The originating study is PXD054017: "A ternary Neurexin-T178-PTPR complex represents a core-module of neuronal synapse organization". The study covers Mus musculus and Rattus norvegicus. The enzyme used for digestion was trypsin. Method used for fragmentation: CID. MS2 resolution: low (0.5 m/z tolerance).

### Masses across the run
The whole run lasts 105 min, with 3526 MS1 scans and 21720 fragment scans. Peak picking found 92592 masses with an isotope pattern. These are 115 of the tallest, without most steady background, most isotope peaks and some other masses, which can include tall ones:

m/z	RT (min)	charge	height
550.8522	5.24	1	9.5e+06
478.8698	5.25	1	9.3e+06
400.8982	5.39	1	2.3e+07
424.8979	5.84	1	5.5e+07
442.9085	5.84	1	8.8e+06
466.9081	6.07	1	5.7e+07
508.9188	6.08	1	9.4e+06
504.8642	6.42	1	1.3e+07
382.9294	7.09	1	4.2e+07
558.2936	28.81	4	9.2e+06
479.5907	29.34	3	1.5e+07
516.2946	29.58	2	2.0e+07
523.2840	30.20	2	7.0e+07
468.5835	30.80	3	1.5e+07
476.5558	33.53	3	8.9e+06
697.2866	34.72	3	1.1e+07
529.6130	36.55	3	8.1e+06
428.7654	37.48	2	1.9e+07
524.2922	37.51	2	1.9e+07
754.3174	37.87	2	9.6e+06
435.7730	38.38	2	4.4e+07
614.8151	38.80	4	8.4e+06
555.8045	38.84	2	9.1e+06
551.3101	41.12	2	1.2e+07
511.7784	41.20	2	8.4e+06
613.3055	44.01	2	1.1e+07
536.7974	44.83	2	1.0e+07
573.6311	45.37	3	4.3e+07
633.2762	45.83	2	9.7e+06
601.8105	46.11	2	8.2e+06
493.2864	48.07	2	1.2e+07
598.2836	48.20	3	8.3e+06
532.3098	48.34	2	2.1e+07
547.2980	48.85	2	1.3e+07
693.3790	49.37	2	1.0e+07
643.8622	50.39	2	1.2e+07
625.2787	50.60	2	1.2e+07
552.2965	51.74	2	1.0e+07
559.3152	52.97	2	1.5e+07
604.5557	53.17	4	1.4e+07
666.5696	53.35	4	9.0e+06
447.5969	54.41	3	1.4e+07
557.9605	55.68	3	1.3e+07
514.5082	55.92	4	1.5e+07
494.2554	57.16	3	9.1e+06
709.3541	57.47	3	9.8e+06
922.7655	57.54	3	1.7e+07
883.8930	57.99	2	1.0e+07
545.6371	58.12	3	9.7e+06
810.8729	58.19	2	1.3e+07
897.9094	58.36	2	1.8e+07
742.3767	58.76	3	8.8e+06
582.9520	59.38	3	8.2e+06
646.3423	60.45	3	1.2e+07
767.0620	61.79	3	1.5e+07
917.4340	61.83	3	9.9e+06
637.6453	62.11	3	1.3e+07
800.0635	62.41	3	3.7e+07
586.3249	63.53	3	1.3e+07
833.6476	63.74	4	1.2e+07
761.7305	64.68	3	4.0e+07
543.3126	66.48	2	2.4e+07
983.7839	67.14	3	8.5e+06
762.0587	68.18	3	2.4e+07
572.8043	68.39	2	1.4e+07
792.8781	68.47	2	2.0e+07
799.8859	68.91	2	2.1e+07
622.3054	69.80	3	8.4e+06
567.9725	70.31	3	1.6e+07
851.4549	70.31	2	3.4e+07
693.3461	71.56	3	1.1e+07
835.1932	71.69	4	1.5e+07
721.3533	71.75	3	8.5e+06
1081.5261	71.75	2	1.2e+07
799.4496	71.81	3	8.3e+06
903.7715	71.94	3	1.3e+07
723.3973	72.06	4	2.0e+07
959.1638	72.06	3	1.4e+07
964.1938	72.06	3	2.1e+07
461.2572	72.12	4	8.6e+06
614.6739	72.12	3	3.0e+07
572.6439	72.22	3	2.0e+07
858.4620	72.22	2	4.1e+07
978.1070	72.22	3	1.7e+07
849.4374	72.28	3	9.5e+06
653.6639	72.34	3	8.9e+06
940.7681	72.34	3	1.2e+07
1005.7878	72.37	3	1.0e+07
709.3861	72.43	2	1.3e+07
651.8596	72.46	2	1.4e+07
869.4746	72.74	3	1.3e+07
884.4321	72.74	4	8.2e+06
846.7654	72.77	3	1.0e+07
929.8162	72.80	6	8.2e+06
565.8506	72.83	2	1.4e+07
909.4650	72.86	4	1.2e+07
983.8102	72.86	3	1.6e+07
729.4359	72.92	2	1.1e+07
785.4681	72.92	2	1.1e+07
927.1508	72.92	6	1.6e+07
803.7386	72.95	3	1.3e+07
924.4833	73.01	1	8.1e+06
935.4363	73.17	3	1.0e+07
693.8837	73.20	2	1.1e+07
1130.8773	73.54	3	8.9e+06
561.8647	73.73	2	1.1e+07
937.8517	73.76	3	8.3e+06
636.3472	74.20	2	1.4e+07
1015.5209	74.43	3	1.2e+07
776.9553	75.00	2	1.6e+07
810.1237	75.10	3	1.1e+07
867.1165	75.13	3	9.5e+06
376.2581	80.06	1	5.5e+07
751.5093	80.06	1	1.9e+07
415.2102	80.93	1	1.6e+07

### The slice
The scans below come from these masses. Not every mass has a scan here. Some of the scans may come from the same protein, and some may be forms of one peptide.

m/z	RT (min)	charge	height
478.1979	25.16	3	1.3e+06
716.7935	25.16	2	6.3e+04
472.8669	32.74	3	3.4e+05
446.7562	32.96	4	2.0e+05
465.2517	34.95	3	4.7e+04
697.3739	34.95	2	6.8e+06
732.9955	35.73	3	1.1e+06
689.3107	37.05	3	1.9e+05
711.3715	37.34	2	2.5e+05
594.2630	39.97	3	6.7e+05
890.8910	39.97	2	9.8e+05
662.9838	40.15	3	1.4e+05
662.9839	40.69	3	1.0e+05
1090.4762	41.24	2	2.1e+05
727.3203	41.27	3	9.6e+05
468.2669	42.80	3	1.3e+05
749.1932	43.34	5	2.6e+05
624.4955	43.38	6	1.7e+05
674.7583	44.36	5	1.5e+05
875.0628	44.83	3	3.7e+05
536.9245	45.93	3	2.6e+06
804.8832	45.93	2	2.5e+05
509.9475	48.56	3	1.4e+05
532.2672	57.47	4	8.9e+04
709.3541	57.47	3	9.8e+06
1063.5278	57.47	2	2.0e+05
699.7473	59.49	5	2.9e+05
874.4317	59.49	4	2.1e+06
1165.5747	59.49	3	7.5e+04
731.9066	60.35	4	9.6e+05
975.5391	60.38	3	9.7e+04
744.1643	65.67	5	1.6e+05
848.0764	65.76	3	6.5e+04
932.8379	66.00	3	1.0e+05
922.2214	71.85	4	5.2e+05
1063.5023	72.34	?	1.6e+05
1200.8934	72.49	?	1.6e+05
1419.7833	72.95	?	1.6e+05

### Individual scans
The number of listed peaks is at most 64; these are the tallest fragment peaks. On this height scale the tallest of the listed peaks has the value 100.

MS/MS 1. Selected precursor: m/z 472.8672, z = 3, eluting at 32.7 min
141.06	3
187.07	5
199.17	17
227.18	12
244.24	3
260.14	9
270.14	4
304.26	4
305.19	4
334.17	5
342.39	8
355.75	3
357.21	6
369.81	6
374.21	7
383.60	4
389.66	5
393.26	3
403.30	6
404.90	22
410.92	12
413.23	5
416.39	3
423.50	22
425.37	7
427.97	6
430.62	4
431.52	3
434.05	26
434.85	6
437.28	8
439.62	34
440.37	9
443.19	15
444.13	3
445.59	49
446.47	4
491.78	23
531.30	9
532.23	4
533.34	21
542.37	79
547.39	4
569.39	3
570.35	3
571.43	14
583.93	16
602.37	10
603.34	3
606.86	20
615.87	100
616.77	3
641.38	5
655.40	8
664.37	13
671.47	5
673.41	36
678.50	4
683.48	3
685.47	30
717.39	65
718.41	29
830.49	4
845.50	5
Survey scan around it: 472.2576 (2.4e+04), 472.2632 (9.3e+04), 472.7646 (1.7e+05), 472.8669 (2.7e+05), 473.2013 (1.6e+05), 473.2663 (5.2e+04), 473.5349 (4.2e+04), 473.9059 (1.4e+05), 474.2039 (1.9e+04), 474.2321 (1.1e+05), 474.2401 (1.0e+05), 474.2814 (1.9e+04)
Call: ADM(+15.99)TDEEFMRR [99%]
Source protein: Protein bassoon (Bsn, O88737)
Labelled peaks: y5(2+) at 369.81, y6(2+) +E at 434.05, y7(2+) +D at 491.78, y8(2+) +T at 542.37, y9(2+) +M(+15.99) at 615.87, y9(3+) at 410.92, y10(2+) +D at 673.41, b2 +AD at 187.07, b3 +M(+15.99) at 334.17, b7(2+) at 404.90, y8-18(2+) at 533.34, y9-18(2+) at 606.86, y10-18(2+) at 664.37

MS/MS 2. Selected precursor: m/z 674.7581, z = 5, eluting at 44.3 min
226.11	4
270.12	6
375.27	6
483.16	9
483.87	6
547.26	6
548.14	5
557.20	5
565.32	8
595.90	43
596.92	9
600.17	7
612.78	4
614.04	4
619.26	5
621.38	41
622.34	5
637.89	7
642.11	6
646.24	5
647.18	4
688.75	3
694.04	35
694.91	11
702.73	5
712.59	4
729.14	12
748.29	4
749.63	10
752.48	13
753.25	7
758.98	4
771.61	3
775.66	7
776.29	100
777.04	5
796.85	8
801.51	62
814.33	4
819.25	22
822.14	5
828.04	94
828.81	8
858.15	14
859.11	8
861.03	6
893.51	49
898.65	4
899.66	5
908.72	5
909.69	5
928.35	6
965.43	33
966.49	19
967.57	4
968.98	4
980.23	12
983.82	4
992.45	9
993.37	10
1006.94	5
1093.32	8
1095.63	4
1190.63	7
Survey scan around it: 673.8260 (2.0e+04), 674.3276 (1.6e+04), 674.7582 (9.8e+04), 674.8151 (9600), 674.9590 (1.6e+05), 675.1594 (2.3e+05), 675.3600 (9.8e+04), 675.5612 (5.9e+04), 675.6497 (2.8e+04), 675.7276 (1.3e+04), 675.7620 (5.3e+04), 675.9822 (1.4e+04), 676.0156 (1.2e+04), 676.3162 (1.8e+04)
Call: PATPVVKPVPEAPKGGEAEEPVPKPYSQDLSR [99%]
Source protein: Protein bassoon (Bsn, O88737)
Labelled peaks: y3 +LSR at 375.27, y8 at 965.43, y8(2+) at 483.16, y10 +PK at 1190.63, y10(2+) at 595.90, y12(2+) +PV at 694.04, y18(2+) at 980.23, y20(3+) +PK at 729.14, y21(3+) +A at 752.48, y25(3+) at 893.51, b3 +PAT at 270.12, b6 +PVV at 565.32, b20(2+) at 992.45, b29-18(3+) at 993.37, b17(2+) or y23(3+) at 828.04, y8 M+1 at 966.49

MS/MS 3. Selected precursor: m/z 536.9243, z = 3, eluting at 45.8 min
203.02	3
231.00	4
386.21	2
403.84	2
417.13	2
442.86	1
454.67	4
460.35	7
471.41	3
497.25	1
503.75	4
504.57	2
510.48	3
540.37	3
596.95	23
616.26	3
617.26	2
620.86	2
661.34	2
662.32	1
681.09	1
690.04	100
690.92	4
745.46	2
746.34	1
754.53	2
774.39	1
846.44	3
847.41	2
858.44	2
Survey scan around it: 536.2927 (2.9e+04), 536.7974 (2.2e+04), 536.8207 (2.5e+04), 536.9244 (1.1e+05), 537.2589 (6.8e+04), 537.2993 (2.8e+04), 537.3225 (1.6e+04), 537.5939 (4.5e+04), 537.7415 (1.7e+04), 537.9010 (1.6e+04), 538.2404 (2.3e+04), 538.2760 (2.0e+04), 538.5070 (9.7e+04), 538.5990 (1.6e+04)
Call: TEWLC(+57.02)LNC(+57.02)QTKR [99%]
Source protein: Protein bassoon (Bsn, O88737)
Labelled peaks: y8(2+) at 540.37, y9(2+) +L at 596.95, y11(2+) +EW at 754.53, b2 +TE at 231.00, b3 +W at 417.13, y3-18 at 386.21, y10(2+) or b5 at 690.04

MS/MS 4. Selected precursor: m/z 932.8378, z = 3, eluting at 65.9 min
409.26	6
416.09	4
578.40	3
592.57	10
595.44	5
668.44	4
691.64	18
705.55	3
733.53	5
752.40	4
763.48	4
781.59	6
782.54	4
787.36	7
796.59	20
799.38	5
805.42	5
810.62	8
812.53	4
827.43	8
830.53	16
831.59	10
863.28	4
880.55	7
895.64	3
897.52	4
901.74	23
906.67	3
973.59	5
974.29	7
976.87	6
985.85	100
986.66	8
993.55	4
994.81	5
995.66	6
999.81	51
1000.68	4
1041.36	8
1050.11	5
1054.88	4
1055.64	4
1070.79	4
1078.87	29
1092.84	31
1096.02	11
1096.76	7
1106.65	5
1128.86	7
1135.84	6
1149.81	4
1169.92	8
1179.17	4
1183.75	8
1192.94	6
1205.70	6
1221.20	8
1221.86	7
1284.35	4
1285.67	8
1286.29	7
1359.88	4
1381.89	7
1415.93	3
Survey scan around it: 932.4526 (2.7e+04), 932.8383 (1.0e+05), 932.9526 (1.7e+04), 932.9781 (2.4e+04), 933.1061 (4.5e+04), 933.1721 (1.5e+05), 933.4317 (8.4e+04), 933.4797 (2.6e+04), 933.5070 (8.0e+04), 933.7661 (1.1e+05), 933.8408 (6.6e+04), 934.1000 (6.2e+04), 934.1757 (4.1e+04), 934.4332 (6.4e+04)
Call: LLEGS(+27.99)LGEPAPLPLPTPQQPPAGVPHR [75%]; else (+27.99)-LLEGSLGEPAPLPLPTPQQPPAGVPHR [10%]; else something unlisted [15%]
Same sequence; the site is what is uncertain.
Source protein: Protein bassoon (Bsn, O88737)
Labelled peaks (best match): y3 +PHR at 409.26, y7 at 733.53, y8 +P at 830.53, y11 +PQQ at 1183.75, y11(2+) at 592.57, y13 +PT at 1381.89, y13(2+) at 691.64, y15(2+) +PL at 796.59, y17(2+) +PL at 901.74, y19(2+) +PA at 985.85, y21(2+) +GE at 1078.87, y23(2+) +S(+27.99)L at 1192.94, y24(2+) +G at 1221.20, b8 at 827.43, b10 +PA at 995.66, b11 +P at 1092.84, b12 +L at 1205.70, b14 +PL at 1415.93, y8-18 at 812.53, y8 M+1 at 831.59

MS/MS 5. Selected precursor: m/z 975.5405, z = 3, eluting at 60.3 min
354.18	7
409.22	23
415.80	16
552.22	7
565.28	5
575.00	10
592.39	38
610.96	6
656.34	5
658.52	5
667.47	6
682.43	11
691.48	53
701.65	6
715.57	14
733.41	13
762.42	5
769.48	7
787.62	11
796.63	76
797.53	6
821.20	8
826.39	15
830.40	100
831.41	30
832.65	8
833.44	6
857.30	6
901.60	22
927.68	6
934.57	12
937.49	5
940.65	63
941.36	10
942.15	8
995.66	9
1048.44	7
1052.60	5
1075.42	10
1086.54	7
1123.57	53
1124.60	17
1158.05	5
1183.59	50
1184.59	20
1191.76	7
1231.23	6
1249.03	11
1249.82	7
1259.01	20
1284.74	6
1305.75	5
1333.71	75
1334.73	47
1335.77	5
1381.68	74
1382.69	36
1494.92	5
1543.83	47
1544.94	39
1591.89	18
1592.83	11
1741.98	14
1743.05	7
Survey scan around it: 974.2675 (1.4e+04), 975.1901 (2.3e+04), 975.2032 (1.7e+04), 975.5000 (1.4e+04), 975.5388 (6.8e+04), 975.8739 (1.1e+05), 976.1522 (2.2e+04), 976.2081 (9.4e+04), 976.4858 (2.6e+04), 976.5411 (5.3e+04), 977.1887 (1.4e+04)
Call: RLLEGSLGEPAPLPLPTPQQPPAGVPHR [99%]
Source protein: Protein bassoon (Bsn, O88737)
Labelled peaks: y3 +PHR at 409.22, y5 +GV at 565.28, y7 +PA at 733.41, y8 +P at 830.40, y8(2+) at 415.80, y10 +QQ at 1086.54, y11 +P at 1183.59, y11(2+) at 592.39, y12 +T at 1284.74, y13 +P at 1381.68, y13(2+) at 691.48, y14 +L at 1494.92, y15 +P at 1591.89, y15(2+) at 796.63, y17(2+) +PL at 901.60, b6 at 656.34, b7 +L at 769.48, b8 +G at 826.39, b10 +EP at 1052.60, b11 +A at 1123.57, b12(2+) +P at 610.96, b13 +L at 1333.71, b13(2+) at 667.47, b15 +PL at 1543.83, b16(2+) +P at 821.20, b17 +T at 1741.98, b25(2+) at 1259.01, y15-18(2+) at 787.62, b5-17 at 552.22, a13 at 1305.75, y8 M+1 at 831.41, b11 M+1 at 1124.60, y11 M+1 at 1184.59, b13 M+1 at 1334.73, y13 M+1 at 1382.69, b15 M+1 at 1544.94, y15 M+1 at 1592.83, b17 M+1 at 1743.05

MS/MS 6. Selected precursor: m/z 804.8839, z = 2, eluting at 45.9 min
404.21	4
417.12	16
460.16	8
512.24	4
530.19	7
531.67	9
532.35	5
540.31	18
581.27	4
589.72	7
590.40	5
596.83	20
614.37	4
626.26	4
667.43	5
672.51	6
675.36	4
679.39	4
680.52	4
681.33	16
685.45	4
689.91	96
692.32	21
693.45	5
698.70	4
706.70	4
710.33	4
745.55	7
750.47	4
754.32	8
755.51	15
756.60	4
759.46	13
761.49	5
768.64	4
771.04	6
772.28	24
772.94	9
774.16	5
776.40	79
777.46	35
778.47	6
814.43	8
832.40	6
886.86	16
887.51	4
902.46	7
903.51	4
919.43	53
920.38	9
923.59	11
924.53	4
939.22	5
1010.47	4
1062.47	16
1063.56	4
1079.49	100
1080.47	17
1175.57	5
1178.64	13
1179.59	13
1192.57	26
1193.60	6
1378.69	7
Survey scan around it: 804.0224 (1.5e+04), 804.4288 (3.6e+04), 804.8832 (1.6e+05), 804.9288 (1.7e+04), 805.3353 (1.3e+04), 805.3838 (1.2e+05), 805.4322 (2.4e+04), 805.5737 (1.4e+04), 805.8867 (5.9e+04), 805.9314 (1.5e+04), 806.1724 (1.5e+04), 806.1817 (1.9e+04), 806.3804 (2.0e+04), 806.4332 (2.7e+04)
The same neutral mass as scan 3, in a different charge state and at about the same time. Recurring here: that scan's b3, y8(2+), y9(2+) and y11(2+).
Call: TEWLC(+57.02)LNC(+57.02)QTKR [99%]
Source protein: Protein bassoon (Bsn, O88737)
Labelled peaks: y3 +TKR at 404.21, y4 +Q at 532.35, y5 +C(+57.02) at 692.32, y7 +LN at 919.43, y7(2+) at 460.16, y8 +C(+57.02) at 1079.49, y8(2+) at 540.31, y9 +L at 1192.57, y9(2+) at 596.83, y10 +W at 1378.69, y10(2+) at 689.91, y11(2+) +E at 754.32, b3 +TEW at 417.12, b4 +L at 530.19, y5-17 at 675.36, y7-17 at 902.46, y8-17 at 1062.47, y9-17 at 1175.57, b4-18 at 512.24, y5 M+1 at 693.45, y7-17 M+1 at 903.51, y7 M+1 at 920.38, y8-17 M+1 at 1063.56, y8 M+1 at 1080.47, y9 M+1 at 1193.60

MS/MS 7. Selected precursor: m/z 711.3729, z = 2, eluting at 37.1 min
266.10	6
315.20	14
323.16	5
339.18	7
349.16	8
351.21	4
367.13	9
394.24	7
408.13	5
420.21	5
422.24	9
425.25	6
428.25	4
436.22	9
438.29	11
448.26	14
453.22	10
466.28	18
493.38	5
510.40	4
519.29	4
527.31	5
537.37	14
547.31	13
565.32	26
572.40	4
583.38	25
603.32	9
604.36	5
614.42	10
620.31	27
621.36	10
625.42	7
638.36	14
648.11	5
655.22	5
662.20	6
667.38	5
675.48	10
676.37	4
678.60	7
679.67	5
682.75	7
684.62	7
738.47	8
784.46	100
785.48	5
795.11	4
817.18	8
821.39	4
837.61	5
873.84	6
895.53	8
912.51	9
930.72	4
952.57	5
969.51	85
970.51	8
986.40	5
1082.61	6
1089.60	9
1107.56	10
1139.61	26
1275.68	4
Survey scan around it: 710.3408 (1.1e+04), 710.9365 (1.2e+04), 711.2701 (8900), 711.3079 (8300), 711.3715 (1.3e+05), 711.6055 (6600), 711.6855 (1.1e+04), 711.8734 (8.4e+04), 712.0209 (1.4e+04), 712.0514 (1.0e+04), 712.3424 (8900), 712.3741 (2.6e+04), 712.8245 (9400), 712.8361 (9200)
Call: GPQGLGQPS(+27.99)GSLPAK [75%]; else GPQGLGQPSGS(+27.99)LPAK [15%]
Same sequence; the site is what is uncertain.
Source protein: Protein bassoon (Bsn, O88737)
Labelled peaks (best match): y3 +PAK at 315.20, y4 +L at 428.25, y6 +GS at 572.40, y8 +PS(+27.99) at 784.46, y9 +Q at 912.51, y10 +G at 969.51, y11 +L at 1082.61, y12 +G at 1139.61, b5 at 453.22, b6 +G at 510.40, b7 +Q at 638.36, b12 at 1107.56, b14 +PA at 1275.68, y9-17 at 895.53, y10-17 at 952.57, b3-17 at 266.10, b4-17 at 323.16, b5-17 at 436.22, b6-17 at 493.38, b7-18 at 620.31, b12-18 at 1089.60, a5 at 425.25, b7-18 M+1 at 621.36, y8 M+1 at 785.48, y10 M+1 at 970.51

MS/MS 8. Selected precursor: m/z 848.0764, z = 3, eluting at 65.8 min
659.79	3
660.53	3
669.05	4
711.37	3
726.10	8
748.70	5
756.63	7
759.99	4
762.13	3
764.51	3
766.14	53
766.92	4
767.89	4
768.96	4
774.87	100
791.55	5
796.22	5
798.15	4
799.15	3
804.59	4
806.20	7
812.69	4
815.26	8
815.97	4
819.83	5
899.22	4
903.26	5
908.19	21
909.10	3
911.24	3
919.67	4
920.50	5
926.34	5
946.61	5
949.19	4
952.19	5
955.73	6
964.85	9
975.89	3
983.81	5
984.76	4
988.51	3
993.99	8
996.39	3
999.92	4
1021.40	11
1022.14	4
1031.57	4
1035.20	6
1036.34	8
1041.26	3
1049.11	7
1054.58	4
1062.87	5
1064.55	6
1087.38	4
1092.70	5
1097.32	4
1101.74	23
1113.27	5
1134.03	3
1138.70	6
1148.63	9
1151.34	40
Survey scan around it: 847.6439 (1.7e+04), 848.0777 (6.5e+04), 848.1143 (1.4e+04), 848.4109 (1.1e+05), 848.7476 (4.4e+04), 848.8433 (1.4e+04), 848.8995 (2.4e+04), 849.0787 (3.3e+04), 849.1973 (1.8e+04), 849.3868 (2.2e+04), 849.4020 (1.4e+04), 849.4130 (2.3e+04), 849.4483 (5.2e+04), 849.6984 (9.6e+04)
Call: LQVC(+57.02)NLC(+57.02)GFNPTPHLVEKTEW [99%]
Source protein: Protein bassoon (Bsn, O88737)
Labelled peaks: y15(2+) at 908.19, y16(2+) +L at 964.85, y17(2+) +N at 1021.40, y18(2+) +C(+57.02) at 1101.74, y19(2+) +V at 1151.34

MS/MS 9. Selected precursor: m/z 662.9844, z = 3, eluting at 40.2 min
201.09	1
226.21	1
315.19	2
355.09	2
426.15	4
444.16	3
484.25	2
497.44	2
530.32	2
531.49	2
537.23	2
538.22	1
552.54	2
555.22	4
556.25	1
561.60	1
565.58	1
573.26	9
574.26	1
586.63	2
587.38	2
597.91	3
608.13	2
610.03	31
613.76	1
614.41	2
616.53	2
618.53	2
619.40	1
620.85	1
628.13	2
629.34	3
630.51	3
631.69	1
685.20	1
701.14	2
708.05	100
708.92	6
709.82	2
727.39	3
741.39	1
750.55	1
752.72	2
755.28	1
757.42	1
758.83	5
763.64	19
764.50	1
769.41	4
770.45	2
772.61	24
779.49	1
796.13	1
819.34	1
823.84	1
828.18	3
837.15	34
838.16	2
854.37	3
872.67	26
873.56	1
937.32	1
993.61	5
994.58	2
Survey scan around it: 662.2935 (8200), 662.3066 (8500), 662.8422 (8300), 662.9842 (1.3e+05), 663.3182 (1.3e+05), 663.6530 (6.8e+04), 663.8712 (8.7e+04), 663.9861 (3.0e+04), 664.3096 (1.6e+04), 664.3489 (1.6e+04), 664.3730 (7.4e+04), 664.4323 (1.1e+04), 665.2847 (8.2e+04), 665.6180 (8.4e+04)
Call: GGEAEEPVPKPYS(+27.99)QDLSR [70%]; else GGEAEEPVPKPYSQDLS(+27.99)R [15%]; else something unlisted [15%]
Same sequence; the site is what is uncertain.
Source protein: Protein bassoon (Bsn, O88737)
Labelled peaks (best match): y8 at 993.61, y8(2+) at 497.44, y10(2+) +PK at 610.03, y12(2+) +PV at 708.05, y13(2+) +E at 772.61, y14(2+) +E at 837.15, y15(2+) +A at 872.67, b5 at 444.16, b6 +E at 573.26, b8 +PV at 769.41, b12(2+) at 628.13, y13-18(2+) at 763.64, y14-18(2+) at 828.18, b5-18 at 426.15, b6-18 at 555.22, b6-18 M+1 at 556.25, b6 M+1 at 574.26, b8 M+1 at 770.45

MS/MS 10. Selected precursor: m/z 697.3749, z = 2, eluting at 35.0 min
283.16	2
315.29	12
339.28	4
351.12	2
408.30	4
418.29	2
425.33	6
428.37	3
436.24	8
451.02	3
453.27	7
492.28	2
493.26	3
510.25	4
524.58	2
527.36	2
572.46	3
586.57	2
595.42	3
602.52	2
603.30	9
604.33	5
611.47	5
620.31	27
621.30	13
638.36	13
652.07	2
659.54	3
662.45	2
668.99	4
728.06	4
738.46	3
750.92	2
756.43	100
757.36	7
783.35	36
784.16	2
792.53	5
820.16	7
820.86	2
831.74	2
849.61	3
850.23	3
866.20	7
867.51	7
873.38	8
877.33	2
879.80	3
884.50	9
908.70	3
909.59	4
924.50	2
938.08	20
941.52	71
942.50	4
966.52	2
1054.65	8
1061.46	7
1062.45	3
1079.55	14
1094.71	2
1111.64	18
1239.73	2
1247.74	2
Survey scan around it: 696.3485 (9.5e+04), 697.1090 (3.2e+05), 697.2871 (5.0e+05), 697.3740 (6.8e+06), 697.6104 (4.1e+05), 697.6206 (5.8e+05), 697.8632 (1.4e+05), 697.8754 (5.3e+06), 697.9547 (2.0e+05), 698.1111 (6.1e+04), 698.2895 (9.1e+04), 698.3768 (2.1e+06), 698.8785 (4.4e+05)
Call: GPQGLGQPSGSLPAK [99%]
Source protein: Protein bassoon (Bsn, O88737)
Labelled peaks: y3 +PAK at 315.29, y4 +L at 428.37, y6 +GS at 572.46, y7 +S at 659.54, y8 +P at 756.43, y9 +Q at 884.50, y10 +G at 941.52, y11 +L at 1054.65, y12 +G at 1111.64, y13 +Q at 1239.73, y14(2+) +P at 668.99, b3 +GPQ at 283.16, b5 +GL at 453.27, b6 +G at 510.25, b7 +Q at 638.36, b11 at 966.52, b12 +L at 1079.55, b14 +PA at 1247.74, y8-18 at 738.46, y9-17 at 867.51, y10-17 at 924.50, b5-17 at 436.24, b6-18 at 492.28, b6-17 at 493.26, b7-18 at 620.31, a5 at 425.33, y8 M+1 at 757.36, y10 M+1 at 942.50

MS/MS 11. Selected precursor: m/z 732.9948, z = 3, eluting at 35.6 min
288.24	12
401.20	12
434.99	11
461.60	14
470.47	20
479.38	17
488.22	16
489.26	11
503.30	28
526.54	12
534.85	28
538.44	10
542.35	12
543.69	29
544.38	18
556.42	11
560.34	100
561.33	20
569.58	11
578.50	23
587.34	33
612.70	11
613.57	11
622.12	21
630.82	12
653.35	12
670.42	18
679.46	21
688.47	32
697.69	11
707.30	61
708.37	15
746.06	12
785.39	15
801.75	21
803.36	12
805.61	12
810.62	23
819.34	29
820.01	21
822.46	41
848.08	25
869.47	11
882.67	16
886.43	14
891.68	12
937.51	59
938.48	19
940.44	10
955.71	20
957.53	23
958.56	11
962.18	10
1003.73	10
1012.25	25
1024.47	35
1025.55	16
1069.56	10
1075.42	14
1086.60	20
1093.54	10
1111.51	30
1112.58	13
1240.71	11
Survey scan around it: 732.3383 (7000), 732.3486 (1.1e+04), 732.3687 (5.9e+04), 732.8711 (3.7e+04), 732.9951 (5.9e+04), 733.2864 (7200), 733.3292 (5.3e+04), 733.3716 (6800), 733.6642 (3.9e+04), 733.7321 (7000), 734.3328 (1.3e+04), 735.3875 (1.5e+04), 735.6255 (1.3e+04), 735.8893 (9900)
Call: QREQQDTAESSDDFGSQLR [99%]
Source protein: Protein bassoon (Bsn, O88737)
Labelled peaks: y2 +LR at 288.24, y4 +SQ at 503.30, y5 +G at 560.34, y7 +DF at 822.46, y8 +D at 937.51, y9 +S at 1024.47, y10 +S at 1111.51, y10(2+) at 556.42, y11 +E at 1240.71, b5 at 670.42, b6 +D at 785.39, b7 +T at 886.43, b8(2+) +A at 479.38, b9 +E at 1086.60, b9(2+) at 543.69, b10(2+) +S at 587.34, b11(2+) +S at 630.82, b12(2+) +D at 688.47, b13(2+) +D at 746.06, b15(2+) +FG at 848.08, b16(2+) +S at 891.68, b17(2+) +Q at 955.71, b18(2+) +L at 1012.25, b5-17 at 653.35, b8-17 at 940.44, b9-18(2+) at 534.85, b12-18(2+) at 679.46, b4 or y5-18 at 542.35, y6 or y13(2+) at 707.30, b14(2+) or y15-18(2+) at 819.34, y5 M+1 at 561.33, y8 M+1 at 938.48, y9 M+1 at 1025.55, y10 M+1 at 1112.58

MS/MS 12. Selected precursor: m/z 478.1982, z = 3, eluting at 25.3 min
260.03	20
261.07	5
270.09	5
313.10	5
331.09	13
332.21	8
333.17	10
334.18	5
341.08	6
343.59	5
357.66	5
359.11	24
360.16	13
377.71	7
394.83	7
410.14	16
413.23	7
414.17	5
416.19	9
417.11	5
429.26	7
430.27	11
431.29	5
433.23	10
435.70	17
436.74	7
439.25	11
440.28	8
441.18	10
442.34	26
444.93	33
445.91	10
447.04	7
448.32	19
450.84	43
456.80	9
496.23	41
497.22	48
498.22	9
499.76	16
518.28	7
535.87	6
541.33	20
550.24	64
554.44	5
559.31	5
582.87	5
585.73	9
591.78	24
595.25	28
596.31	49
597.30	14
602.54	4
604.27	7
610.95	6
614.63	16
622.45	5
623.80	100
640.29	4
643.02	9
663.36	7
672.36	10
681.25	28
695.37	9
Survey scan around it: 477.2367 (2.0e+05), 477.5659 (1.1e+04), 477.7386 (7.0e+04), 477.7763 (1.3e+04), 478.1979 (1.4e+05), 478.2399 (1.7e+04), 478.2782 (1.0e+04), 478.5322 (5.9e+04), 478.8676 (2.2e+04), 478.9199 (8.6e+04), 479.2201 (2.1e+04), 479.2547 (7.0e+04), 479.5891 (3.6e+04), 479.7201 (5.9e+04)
Against scan 1, the neutral mass is about 15.99 Da heavier. Moved by the same mass, divided by the ion's charge: scan 1's y5(2+) to 377.71, y6(2+) to 442.34, y7(2+) to 499.76, y9(2+) to 623.80, y10(2+) to 681.25.
Call: ADM(+15.99)TDEEFM(+15.99)RR [99%]
Source protein: Protein bassoon (Bsn, O88737)
Labelled peaks: y5(2+) at 377.71, y6(2+) +E at 442.34, y7(2+) +D at 499.76, y9(2+) +M(+15.99)T at 623.80, y10(2+) +D at 681.25, y2 or b6-18(2+) at 331.09, y8(2+) or b5 at 550.24

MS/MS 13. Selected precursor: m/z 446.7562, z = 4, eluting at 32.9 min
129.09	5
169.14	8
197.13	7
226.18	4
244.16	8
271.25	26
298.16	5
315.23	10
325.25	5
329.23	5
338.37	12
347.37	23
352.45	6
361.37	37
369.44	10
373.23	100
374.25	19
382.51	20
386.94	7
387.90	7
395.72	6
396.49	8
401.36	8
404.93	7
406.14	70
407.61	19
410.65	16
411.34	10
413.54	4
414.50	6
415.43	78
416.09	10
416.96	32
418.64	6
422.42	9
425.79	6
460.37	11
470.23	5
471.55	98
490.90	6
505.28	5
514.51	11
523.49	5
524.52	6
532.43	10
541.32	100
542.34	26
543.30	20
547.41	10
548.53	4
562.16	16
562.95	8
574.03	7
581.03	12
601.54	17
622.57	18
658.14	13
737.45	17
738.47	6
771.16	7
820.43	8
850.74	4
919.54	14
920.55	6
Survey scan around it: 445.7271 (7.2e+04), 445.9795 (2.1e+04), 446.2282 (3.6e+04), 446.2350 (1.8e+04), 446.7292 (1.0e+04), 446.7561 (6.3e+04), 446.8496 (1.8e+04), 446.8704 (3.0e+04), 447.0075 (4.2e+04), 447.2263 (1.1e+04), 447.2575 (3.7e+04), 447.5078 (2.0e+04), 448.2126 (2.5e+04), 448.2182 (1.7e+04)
Call: RTDPAT(-18.01)PVVKPVPEAPK [75%]; else something unlisted [25%]
Source protein: Protein bassoon (Bsn, O88737), if the peptide is right
Labelled peaks: y2 +PK at 244.16, y3 +A at 315.23, y7 at 737.45, y7(2+) at 369.44, y10(2+) +VVK at 532.43, y11(2+) +P at 581.03, y13(2+) +AT(-18.01) at 658.14, y14(3+) +P at 471.55, b3 +RTD at 373.23, b4 +P at 470.23, b7(2+) +AT(-18.01)P at 361.37, b8 +V at 820.43, b8(2+) at 410.65, b9 +V at 919.54, b9(2+) at 460.37, b10(2+) +K at 524.52, b11(3+) +P at 382.51, b15(2+) at 771.16, b15(3+) at 514.51, y2-18 at 226.18, b5(2+) or y5(2+) at 271.25, y12(3+) or b12(3+) at 415.43, y5 or b5 at 541.32, y12(2+) or b12(2+) at 622.57, b3 M+1 at 374.25, y7 M+1 at 738.47, b9 M+1 at 920.55

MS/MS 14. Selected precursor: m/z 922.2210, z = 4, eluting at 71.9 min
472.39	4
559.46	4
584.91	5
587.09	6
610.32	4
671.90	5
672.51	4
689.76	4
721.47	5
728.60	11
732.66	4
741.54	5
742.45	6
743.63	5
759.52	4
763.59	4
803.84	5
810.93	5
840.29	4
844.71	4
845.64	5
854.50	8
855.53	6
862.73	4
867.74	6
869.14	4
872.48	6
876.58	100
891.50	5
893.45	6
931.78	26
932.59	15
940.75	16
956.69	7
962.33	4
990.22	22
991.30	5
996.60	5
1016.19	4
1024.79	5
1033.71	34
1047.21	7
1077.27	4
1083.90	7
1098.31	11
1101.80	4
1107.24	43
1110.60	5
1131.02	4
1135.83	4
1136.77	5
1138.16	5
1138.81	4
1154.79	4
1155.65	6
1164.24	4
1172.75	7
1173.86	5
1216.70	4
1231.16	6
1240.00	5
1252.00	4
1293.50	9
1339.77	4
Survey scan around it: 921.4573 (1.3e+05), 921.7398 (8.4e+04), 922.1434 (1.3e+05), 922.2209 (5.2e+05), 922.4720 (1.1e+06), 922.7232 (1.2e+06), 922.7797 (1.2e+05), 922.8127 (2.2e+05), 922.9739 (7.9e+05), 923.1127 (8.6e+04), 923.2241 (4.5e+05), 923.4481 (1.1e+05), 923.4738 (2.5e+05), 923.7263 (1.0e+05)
Call: LFGLGASLLTQASTLM(+15.99)SVQPEADTQGQPSPSKGQPK [90%]
Source protein: Protein bassoon (Bsn, O88737)
Labelled peaks: y11 at 1110.60, y13 +TQ at 1339.77, y17(2+) at 876.58, y18(2+) +Q at 940.75, y19(2+) +V at 990.22, y20(2+) +S at 1033.71, y21(2+) +M(+15.99) at 1107.24, y25(2+) at 1293.50, b6 at 559.46, b8 +SL at 759.52, b9 +L at 872.48, b12 +TQA at 1172.75, y21-18(2+) at 1098.31, b9-18 or b17(2+) at 854.50, y18-18(2+) or y18-17(2+) at 931.78, b12 M+1 at 1173.86

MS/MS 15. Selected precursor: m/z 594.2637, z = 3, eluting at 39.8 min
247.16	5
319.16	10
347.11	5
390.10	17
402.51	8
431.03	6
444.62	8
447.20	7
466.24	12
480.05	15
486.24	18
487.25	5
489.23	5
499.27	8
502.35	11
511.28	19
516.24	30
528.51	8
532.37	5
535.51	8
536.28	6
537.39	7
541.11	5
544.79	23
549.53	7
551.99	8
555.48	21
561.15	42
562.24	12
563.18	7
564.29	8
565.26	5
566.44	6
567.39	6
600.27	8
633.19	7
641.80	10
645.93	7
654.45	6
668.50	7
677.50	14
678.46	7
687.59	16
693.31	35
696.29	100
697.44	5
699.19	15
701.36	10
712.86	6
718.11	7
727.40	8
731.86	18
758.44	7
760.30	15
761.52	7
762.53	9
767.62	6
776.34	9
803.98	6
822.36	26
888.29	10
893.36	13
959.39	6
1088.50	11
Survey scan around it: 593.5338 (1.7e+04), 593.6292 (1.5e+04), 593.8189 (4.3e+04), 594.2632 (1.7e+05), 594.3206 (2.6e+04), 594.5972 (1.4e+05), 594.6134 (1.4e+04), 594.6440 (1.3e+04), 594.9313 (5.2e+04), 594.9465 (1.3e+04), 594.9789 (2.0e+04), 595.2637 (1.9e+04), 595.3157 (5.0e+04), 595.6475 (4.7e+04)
Call: ASAC(+57.02)PLC(+57.02)QAELNM(+15.99)GSR [99%]
Source protein: Protein bassoon (Bsn, O88737)
Labelled peaks: y3 +GSR at 319.16, y4 +M(+15.99) at 466.24, y6 +LN at 693.31, y6(2+) at 347.11, y7 +E at 822.36, y8 +A at 893.36, y8(2+) at 447.20, y9(2+) +Q at 511.28, y12(2+) +PLC(+57.02) at 696.29, y13(2+) +C(+57.02) at 776.34, b4 at 390.10, b6 +PL at 600.27, b7 +C(+57.02) at 760.30, b8 +Q at 888.29, b8(2+) at 444.62, b9 +A at 959.39, b9(2+) at 480.05, b10 +E at 1088.50, b10(2+) at 544.79, b13(2+) +LNM(+15.99) at 731.86, b15(2+) +GS at 803.98, y9-18(2+) at 502.35

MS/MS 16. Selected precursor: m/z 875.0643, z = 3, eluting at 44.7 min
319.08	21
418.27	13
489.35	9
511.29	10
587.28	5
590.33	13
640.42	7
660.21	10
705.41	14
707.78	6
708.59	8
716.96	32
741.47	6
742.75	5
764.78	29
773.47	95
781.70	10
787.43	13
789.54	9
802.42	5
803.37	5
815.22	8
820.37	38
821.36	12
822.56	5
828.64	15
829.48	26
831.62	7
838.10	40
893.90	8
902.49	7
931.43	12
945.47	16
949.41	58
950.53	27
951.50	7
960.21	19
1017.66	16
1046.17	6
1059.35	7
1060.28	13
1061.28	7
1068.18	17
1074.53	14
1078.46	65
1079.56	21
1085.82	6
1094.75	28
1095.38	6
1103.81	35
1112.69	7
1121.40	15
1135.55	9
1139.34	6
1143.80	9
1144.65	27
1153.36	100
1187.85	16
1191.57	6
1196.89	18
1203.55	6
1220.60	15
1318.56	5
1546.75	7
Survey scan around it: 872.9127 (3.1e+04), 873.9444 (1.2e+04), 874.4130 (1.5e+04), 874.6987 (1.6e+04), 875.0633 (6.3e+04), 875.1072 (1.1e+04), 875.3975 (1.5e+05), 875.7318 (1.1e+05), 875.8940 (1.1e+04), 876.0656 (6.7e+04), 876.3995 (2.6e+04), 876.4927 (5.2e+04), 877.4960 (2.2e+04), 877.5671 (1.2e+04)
Call: RQILEM(+15.99)SAEEDNLEEDDTAVSGR [99%]
Source protein: Protein bassoon (Bsn, O88737)
Labelled peaks: y3 +SGR at 319.08, y4 +V at 418.27, y5 +A at 489.35, y6 +T at 590.33, y7 +D at 705.41, y8 +D at 820.37, y9 +E at 949.41, y10 +E at 1078.46, y11 +L at 1191.57, b4 at 511.29, b5 +E at 640.42, b6 +M(+15.99) at 787.43, b8 +SA at 945.47, b9 +E at 1074.53, b10 +E at 1203.55, b11 +D at 1318.56, b11(2+) at 660.21, b12(2+) +N at 716.96, b13(2+) +L at 773.47, b14(2+) +E at 838.10, b15(2+) +E at 902.49, b16(2+) +D at 960.21, b17(2+) +D at 1017.66, b18(2+) +T at 1068.18, b19(2+) +A at 1103.81, b20(2+) +V at 1153.36, b21(2+) +S at 1196.89, y8-18 at 802.42, y9-18 at 931.43, y11-18(2+) at 587.28, b12-18(2+) at 707.78, y8 M+1 at 821.36, y9 M+1 at 950.53, y10 M+1 at 1079.56

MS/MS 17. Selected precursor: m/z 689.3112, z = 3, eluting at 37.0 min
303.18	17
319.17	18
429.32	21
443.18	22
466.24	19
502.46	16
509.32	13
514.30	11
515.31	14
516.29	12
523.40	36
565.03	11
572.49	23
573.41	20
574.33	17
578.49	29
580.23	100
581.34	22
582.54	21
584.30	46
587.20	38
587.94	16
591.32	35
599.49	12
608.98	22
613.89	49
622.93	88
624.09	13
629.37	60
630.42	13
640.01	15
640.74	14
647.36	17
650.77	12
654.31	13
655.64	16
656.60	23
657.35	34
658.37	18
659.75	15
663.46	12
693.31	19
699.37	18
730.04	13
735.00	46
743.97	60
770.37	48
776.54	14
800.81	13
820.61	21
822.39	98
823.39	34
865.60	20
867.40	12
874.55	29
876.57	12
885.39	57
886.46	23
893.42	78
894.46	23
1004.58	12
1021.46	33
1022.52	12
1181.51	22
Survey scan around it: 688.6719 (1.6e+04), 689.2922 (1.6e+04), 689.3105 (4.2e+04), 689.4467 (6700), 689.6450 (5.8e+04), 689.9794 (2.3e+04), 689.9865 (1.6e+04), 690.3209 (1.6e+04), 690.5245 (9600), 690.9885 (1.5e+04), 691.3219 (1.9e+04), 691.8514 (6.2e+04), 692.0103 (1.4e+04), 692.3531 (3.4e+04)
Against scan 15, the neutral mass is about 285.14 Da heavier. Shared peaks include scan 15's y3, y4, y6, y7, y8 and y13(2+). Shifted by that mass, divided by the ion's charge: that scan's b6 to 885.39 (b8 here), b8(2+) to 587.20 (b10(2+) here), b9(2+) to 622.93 (b11(2+) here), b13(2+) to 874.55 (b15(2+) here).
Call: ERASAC(+57.02)PLC(+57.02)QAELNM(+15.99)GSR [99%]
Source protein: Protein bassoon (Bsn, O88737)
Labelled peaks: y3 +GSR at 319.17, y4 +M(+15.99) at 466.24, y5 +N at 580.23, y6 +L at 693.31, y7 +E at 822.39, y8 +A at 893.42, y9 +Q at 1021.46, y10 +C(+57.02) at 1181.51, y10(2+) at 591.32, y13(2+) +C(+57.02)PL at 776.54, b5 at 515.31, b8 +C(+57.02)PL at 885.39, b8(2+) at 443.18, b9(2+) +C(+57.02) at 523.40, b10(2+) +Q at 587.20, b11(2+) +A at 622.93, b13(2+) +EL at 743.97, b14(2+) +N at 800.81, b15(2+) +M(+15.99) at 874.55, b8-18 at 867.40, b9-18(2+) at 514.30, b10-18(2+) at 578.49, b11-18(2+) at 613.89, b13-18(2+) at 735.00, b15-18(2+) at 865.60, y5 M+1 at 581.34, y7 M+1 at 823.39, b8 M+1 at 886.46, y8 M+1 at 894.46, y9 M+1 at 1022.52

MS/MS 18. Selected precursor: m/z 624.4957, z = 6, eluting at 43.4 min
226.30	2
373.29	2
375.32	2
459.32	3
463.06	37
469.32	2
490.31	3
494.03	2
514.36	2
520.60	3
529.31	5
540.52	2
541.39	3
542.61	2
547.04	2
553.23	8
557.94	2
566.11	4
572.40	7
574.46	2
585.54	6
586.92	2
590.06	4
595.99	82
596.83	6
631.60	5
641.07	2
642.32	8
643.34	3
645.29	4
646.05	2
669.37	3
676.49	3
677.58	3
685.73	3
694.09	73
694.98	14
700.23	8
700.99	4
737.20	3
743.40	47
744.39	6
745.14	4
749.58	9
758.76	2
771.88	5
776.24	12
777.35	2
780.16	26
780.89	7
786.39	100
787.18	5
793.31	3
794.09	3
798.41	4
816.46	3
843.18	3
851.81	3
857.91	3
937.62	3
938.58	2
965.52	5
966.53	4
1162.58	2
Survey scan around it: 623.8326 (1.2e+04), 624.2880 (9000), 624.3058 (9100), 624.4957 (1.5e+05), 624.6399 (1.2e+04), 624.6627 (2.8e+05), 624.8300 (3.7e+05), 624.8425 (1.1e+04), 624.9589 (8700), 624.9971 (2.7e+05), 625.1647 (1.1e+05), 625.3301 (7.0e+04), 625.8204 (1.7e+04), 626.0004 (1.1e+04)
Relative to scan 2, this peptide measures about 372.18 Da heavier. The peaks in common include scan 2's y3, y8, y10(2+) and y12(2+). Moved by the same mass: scan 2's b3 to 642.32 (b6 here), b6 to 937.62 (b9 here).
Call: RTDPATPVVKPVPEAPKGGEAEEPVPKPYSQDLSR [99%]
Source protein: Protein bassoon (Bsn, O88737)
Labelled peaks: y3 +LSR at 375.32, y4 +D at 490.31, y8 at 965.52, y10(2+) +PK at 595.99, y12(2+) +PV at 694.09, b3 +RTD at 373.29, b5 +PA at 541.39, b6 +T at 642.32, b9 +PVV at 937.62, b11 +KP at 1162.58, b15(2+) at 780.16, b21(3+) at 700.23, b22(3+) +E at 743.40, b23(3+) +E at 786.39, y13-18(2+) at 749.58, b6 M+1 at 643.34, y8 M+1 at 966.53

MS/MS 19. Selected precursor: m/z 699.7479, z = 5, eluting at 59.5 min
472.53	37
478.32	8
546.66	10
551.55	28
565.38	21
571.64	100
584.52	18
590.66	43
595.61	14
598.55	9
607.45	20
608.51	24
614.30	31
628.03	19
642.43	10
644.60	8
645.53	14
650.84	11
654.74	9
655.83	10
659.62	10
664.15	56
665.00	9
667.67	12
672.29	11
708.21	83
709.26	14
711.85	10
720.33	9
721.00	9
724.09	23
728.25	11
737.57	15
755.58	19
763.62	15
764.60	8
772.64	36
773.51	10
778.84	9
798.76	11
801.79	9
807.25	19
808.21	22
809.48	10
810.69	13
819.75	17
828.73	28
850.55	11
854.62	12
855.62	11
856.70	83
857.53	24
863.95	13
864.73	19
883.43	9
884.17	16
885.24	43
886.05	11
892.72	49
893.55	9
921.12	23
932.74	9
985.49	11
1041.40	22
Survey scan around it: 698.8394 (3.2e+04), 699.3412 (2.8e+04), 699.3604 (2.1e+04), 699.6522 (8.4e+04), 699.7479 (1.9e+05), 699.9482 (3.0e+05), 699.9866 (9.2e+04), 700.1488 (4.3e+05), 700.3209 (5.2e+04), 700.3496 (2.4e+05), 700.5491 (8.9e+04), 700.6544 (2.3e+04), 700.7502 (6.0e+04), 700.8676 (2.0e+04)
Call: LPHNATTGYEELLSEAGPAEPTDSSGALQGGLRR [90%]
Source protein: Protein bassoon (Bsn, O88737)
Labelled peaks: y14(2+) at 708.21, y15(2+) +E at 772.64, y17(2+) +PA at 856.70, y17(3+) at 571.64, y18(2+) +G at 885.24, y18(3+) at 590.66, y19(3+) +A at 614.30, b11(2+) at 607.45, b12(2+) +L at 664.15, b17(2+) at 892.72

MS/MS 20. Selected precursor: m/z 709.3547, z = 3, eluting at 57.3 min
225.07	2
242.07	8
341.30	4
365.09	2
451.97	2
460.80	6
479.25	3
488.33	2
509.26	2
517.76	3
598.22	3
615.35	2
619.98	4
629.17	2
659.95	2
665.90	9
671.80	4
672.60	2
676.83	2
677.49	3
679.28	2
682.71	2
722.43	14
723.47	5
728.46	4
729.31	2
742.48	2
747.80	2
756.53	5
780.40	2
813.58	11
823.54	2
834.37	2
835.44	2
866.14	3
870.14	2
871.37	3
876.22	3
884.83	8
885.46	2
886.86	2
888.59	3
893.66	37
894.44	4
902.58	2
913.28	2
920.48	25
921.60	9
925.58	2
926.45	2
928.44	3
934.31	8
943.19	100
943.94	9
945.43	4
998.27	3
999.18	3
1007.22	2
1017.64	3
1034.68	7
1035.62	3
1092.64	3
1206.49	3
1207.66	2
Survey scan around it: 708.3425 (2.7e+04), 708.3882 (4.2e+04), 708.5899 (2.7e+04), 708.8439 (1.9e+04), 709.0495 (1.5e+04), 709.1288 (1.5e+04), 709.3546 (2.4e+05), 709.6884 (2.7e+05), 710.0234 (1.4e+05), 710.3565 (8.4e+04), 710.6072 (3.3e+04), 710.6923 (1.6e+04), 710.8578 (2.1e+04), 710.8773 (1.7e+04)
Compared with scan 8, the neutral mass is about 416.17 Da lighter. Moved by the same mass, divided by the ion's charge: that scan's y16(2+) to 756.53 (y13(2+) here), y17(2+) to 813.58 (y14(2+) here), y18(2+) to 893.66 (y15(2+) here), y19(2+) to 943.19 (y16(2+) here).
Call: LQVC(+57.02)NLC(+57.02)GFNPTPHLVEK [99%]
Source protein: Protein bassoon (Bsn, O88737)
Labelled peaks: y6 at 722.43, y8 +PT at 920.48, y9 +N at 1034.68, y9(2+) at 517.76, y11(2+) +GF at 619.98, y13(2+) +LC(+57.02) at 756.53, y14(2+) +N at 813.58, y15(2+) +C(+57.02) at 893.66, y16(2+) +V at 943.19, y17(2+) +Q at 1007.22, b2 +LQ at 242.07, b3 +V at 341.30, b5 +C(+57.02)N at 615.35, b6 +L at 728.46, b7 +C(+57.02) at 888.59, b8 +G at 945.43, b9 +F at 1092.64, b10 +N at 1206.49, y8-18 at 902.58, y17-18(3+) at 665.90, b5-17 at 598.22, b7-17 at 871.37, b8-17 at 928.44, y15-18(2+) or y15-17(2+) at 884.83, y16-18(2+) or y16-17(2+) at 934.31, y6 M+1 at 723.47, b6 M+1 at 729.31, y8 M+1 at 921.60, y9 M+1 at 1035.62, b10 M+1 at 1207.66

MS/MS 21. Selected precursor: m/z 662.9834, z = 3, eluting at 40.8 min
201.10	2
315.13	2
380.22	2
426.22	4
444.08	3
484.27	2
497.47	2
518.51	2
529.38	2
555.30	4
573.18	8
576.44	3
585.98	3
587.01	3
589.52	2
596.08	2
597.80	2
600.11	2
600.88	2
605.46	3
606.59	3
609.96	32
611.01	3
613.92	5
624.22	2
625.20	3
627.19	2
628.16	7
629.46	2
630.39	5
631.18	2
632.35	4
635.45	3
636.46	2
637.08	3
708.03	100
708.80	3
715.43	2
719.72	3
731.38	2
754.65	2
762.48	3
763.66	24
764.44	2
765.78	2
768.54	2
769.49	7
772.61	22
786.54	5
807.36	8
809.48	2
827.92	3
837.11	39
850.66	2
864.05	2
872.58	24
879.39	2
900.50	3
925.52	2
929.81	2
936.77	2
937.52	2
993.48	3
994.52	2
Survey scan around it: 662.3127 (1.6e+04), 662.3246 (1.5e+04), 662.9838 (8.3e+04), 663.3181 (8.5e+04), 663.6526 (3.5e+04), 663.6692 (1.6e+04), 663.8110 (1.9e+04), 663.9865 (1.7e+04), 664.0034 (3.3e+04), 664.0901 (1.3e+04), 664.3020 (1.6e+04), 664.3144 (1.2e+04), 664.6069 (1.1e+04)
Call: GGEAEEPVPKPYSQDLS(+27.99)R [60%]; else GGEAEEPVPKPYS(+27.99)QDLSR [25%]; else something unlisted [15%]
Same sequence; the site is what is uncertain.
Source protein: Protein bassoon (Bsn, O88737)
Labelled peaks (best match): y8 at 993.48, y10(2+) +PK at 609.96, y12(2+) +PV at 708.03, y13(2+) +E at 772.61, y14(2+) +E at 837.11, y15(2+) +A at 872.58, b4 at 315.13, b5 +E at 444.08, b6 +E at 573.18, b8 +PV at 769.49, y7-17 at 879.39, y13-18(2+) at 763.66, b5-18 at 426.22

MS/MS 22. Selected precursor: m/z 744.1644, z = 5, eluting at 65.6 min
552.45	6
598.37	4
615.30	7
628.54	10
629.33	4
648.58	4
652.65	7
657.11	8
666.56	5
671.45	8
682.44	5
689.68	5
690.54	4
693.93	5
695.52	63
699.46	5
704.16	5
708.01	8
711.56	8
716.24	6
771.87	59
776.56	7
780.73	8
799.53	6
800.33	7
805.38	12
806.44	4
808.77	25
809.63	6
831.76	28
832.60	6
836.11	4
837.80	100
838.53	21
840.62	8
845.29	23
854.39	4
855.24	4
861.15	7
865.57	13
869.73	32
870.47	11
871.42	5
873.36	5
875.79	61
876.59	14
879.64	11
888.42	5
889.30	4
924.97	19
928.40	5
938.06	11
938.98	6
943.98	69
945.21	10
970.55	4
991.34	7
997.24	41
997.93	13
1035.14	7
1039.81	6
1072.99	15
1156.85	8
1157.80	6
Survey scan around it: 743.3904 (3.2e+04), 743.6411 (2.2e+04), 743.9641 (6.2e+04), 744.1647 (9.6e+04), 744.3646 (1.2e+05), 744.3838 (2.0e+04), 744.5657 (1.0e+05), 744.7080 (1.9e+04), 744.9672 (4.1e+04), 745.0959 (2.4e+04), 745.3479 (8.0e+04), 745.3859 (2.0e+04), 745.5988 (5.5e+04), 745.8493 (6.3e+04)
Call: LQVC(+57.02)NLC(+57.02)GFNPTPHLVEKTEWLC(+57.02)LNC(+57.02)QTKR via the M+1 peak [60%]; else something unlisted [40%]
Source protein: Protein bassoon (Bsn, O88737), if the peptide is right
Labelled peaks: y18(3+) at 771.87, y20(3+) +PT at 837.80, y21(3+) +N at 875.79, y24(3+) +C(+57.02)GF at 997.24, b5 at 615.30, b7 +LC(+57.02) at 888.42, b7-18 at 870.47, b8-17 at 928.40, y19(3+) or y12(2+) at 805.38

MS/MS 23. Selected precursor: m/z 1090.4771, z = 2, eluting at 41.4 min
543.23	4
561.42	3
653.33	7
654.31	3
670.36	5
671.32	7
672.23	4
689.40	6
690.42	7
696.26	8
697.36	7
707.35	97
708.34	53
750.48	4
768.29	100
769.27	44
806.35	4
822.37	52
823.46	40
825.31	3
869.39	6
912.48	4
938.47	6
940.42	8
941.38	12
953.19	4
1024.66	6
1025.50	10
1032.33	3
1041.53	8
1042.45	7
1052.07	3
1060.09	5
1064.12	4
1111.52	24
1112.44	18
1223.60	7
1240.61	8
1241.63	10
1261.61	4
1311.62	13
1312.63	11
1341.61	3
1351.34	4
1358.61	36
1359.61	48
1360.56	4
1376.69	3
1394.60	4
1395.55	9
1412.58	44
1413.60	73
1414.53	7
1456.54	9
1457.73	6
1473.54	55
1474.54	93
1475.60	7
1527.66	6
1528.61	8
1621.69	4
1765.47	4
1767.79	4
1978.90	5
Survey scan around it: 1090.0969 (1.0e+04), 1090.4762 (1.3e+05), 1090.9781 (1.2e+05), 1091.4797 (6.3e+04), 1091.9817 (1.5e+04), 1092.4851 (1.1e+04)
Against scan 11, this peptide measures about 17.02 Da lighter. Recurring here: scan 11's y7, y10 and y11. Shifted by that mass: that scan's b5 to 653.33, b6 to 768.29, b7 to 869.39.
Call: (-17.03)-QREQQDTAESSDDFGSQLR [90%]
Source protein: Protein bassoon (Bsn, O88737)
Labelled peaks: y6 at 707.35, y7 +D at 822.37, y10 +SSD at 1111.52, y11 +E at 1240.61, y12 +A at 1311.62, y13 +T at 1412.58, y14 +D at 1527.66, b5 at 653.33, b6 +D at 768.29, b7 +T at 869.39, b8 +A at 940.42, b12 at 1358.61, b13 +D at 1473.54, y5-17 at 543.23, y6-18 at 689.40, y6-17 at 690.42, y11-17 at 1223.60, y13-18 at 1394.60, y13-17 at 1395.55, b12-17 at 1341.61, b13-17 at 1456.54, a8 at 912.48, a9 at 1041.53, b5 M+1 at 654.31, y6 M+1 at 708.34, b6 M+1 at 769.27, y10 M+1 at 1112.44, y12 M+1 at 1312.63, b13-17 M+1 at 1457.73

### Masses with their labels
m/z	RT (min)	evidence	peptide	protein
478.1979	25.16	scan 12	ADM(+15.99)TDEEFM(+15.99)RR	Bsn
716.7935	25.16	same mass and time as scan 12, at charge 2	ADM(+15.99)TDEEFM(+15.99)RR	Bsn
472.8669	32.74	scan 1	ADM(+15.99)TDEEFMRR	Bsn
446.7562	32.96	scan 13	RTDPAT(-18.01)PVVKPVPEAPK (uncertain)	Bsn, if the peptide is right
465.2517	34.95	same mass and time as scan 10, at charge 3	GPQGLGQPSGSLPAK	Bsn
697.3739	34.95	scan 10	GPQGLGQPSGSLPAK	Bsn
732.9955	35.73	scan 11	QREQQDTAESSDDFGSQLR	Bsn
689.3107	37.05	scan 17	ERASAC(+57.02)PLC(+57.02)QAELNM(+15.99)GSR	Bsn
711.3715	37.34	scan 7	GPQGLGQPS(+27.99)GSLPAK (site uncertain)	Bsn
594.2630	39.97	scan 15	ASAC(+57.02)PLC(+57.02)QAELNM(+15.99)GSR	Bsn
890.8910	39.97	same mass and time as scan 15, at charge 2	ASAC(+57.02)PLC(+57.02)QAELNM(+15.99)GSR	Bsn
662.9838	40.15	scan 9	GGEAEEPVPKPYS(+27.99)QDLSR (site uncertain)	Bsn
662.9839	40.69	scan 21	GGEAEEPVPKPYSQDLS(+27.99)R (site uncertain)	Bsn
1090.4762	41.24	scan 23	(-17.03)-QREQQDTAESSDDFGSQLR	Bsn
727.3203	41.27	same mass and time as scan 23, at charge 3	(-17.03)-QREQQDTAESSDDFGSQLR	Bsn
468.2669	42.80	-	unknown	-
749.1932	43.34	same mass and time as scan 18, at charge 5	RTDPATPVVKPVPEAPKGGEAEEPVPKPYSQDLSR	Bsn
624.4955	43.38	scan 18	RTDPATPVVKPVPEAPKGGEAEEPVPKPYSQDLSR	Bsn
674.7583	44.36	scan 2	PATPVVKPVPEAPKGGEAEEPVPKPYSQDLSR	Bsn
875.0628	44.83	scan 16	RQILEM(+15.99)SAEEDNLEEDDTAVSGR	Bsn
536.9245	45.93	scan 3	TEWLC(+57.02)LNC(+57.02)QTKR	Bsn
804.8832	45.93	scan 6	TEWLC(+57.02)LNC(+57.02)QTKR	Bsn
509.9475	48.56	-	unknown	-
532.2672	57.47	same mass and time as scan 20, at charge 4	LQVC(+57.02)NLC(+57.02)GFNPTPHLVEK	Bsn
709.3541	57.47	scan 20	LQVC(+57.02)NLC(+57.02)GFNPTPHLVEK	Bsn
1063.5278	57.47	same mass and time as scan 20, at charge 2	LQVC(+57.02)NLC(+57.02)GFNPTPHLVEK	Bsn
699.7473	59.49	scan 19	LPHNATTGYEELLSEAGPAEPTDSSGALQGGLRR	Bsn
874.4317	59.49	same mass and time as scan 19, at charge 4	LPHNATTGYEELLSEAGPAEPTDSSGALQGGLRR	Bsn
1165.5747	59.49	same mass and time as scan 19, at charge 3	LPHNATTGYEELLSEAGPAEPTDSSGALQGGLRR	Bsn
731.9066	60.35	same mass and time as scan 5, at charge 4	RLLEGSLGEPAPLPLPTPQQPPAGVPHR	Bsn
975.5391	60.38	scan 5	RLLEGSLGEPAPLPLPTPQQPPAGVPHR	Bsn
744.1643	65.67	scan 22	LQVC(+57.02)NLC(+57.02)GFNPTPHLVEKTEWLC(+57.02)LNC(+57.02)QTKR via the M+1 peak (uncertain)	Bsn, if the peptide is right
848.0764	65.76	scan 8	LQVC(+57.02)NLC(+57.02)GFNPTPHLVEKTEW	Bsn
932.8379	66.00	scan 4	LLEGS(+27.99)LGEPAPLPLPTPQQPPAGVPHR (site uncertain)	Bsn
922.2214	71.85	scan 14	LFGLGASLLTQASTLM(+15.99)SVQPEADTQGQPSPSKGQPK	Bsn
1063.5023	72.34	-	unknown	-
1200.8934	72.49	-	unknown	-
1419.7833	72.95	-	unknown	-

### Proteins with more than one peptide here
- Scans 1, 2, 3, 4, 5, 6, 7, 8, 9, 10, 11, 12, 14, 15, 16, 17, 18, 19, 20, 21 and 23: 16 peptides of Protein bassoon (Bsn, O88737). These scans cover residues 348-383, 459-476, 489-545, 556-570, 654-688, 808-826, 849-881 and 907-940 of its 3942 residues. Scans 13 and 22 may belong here too.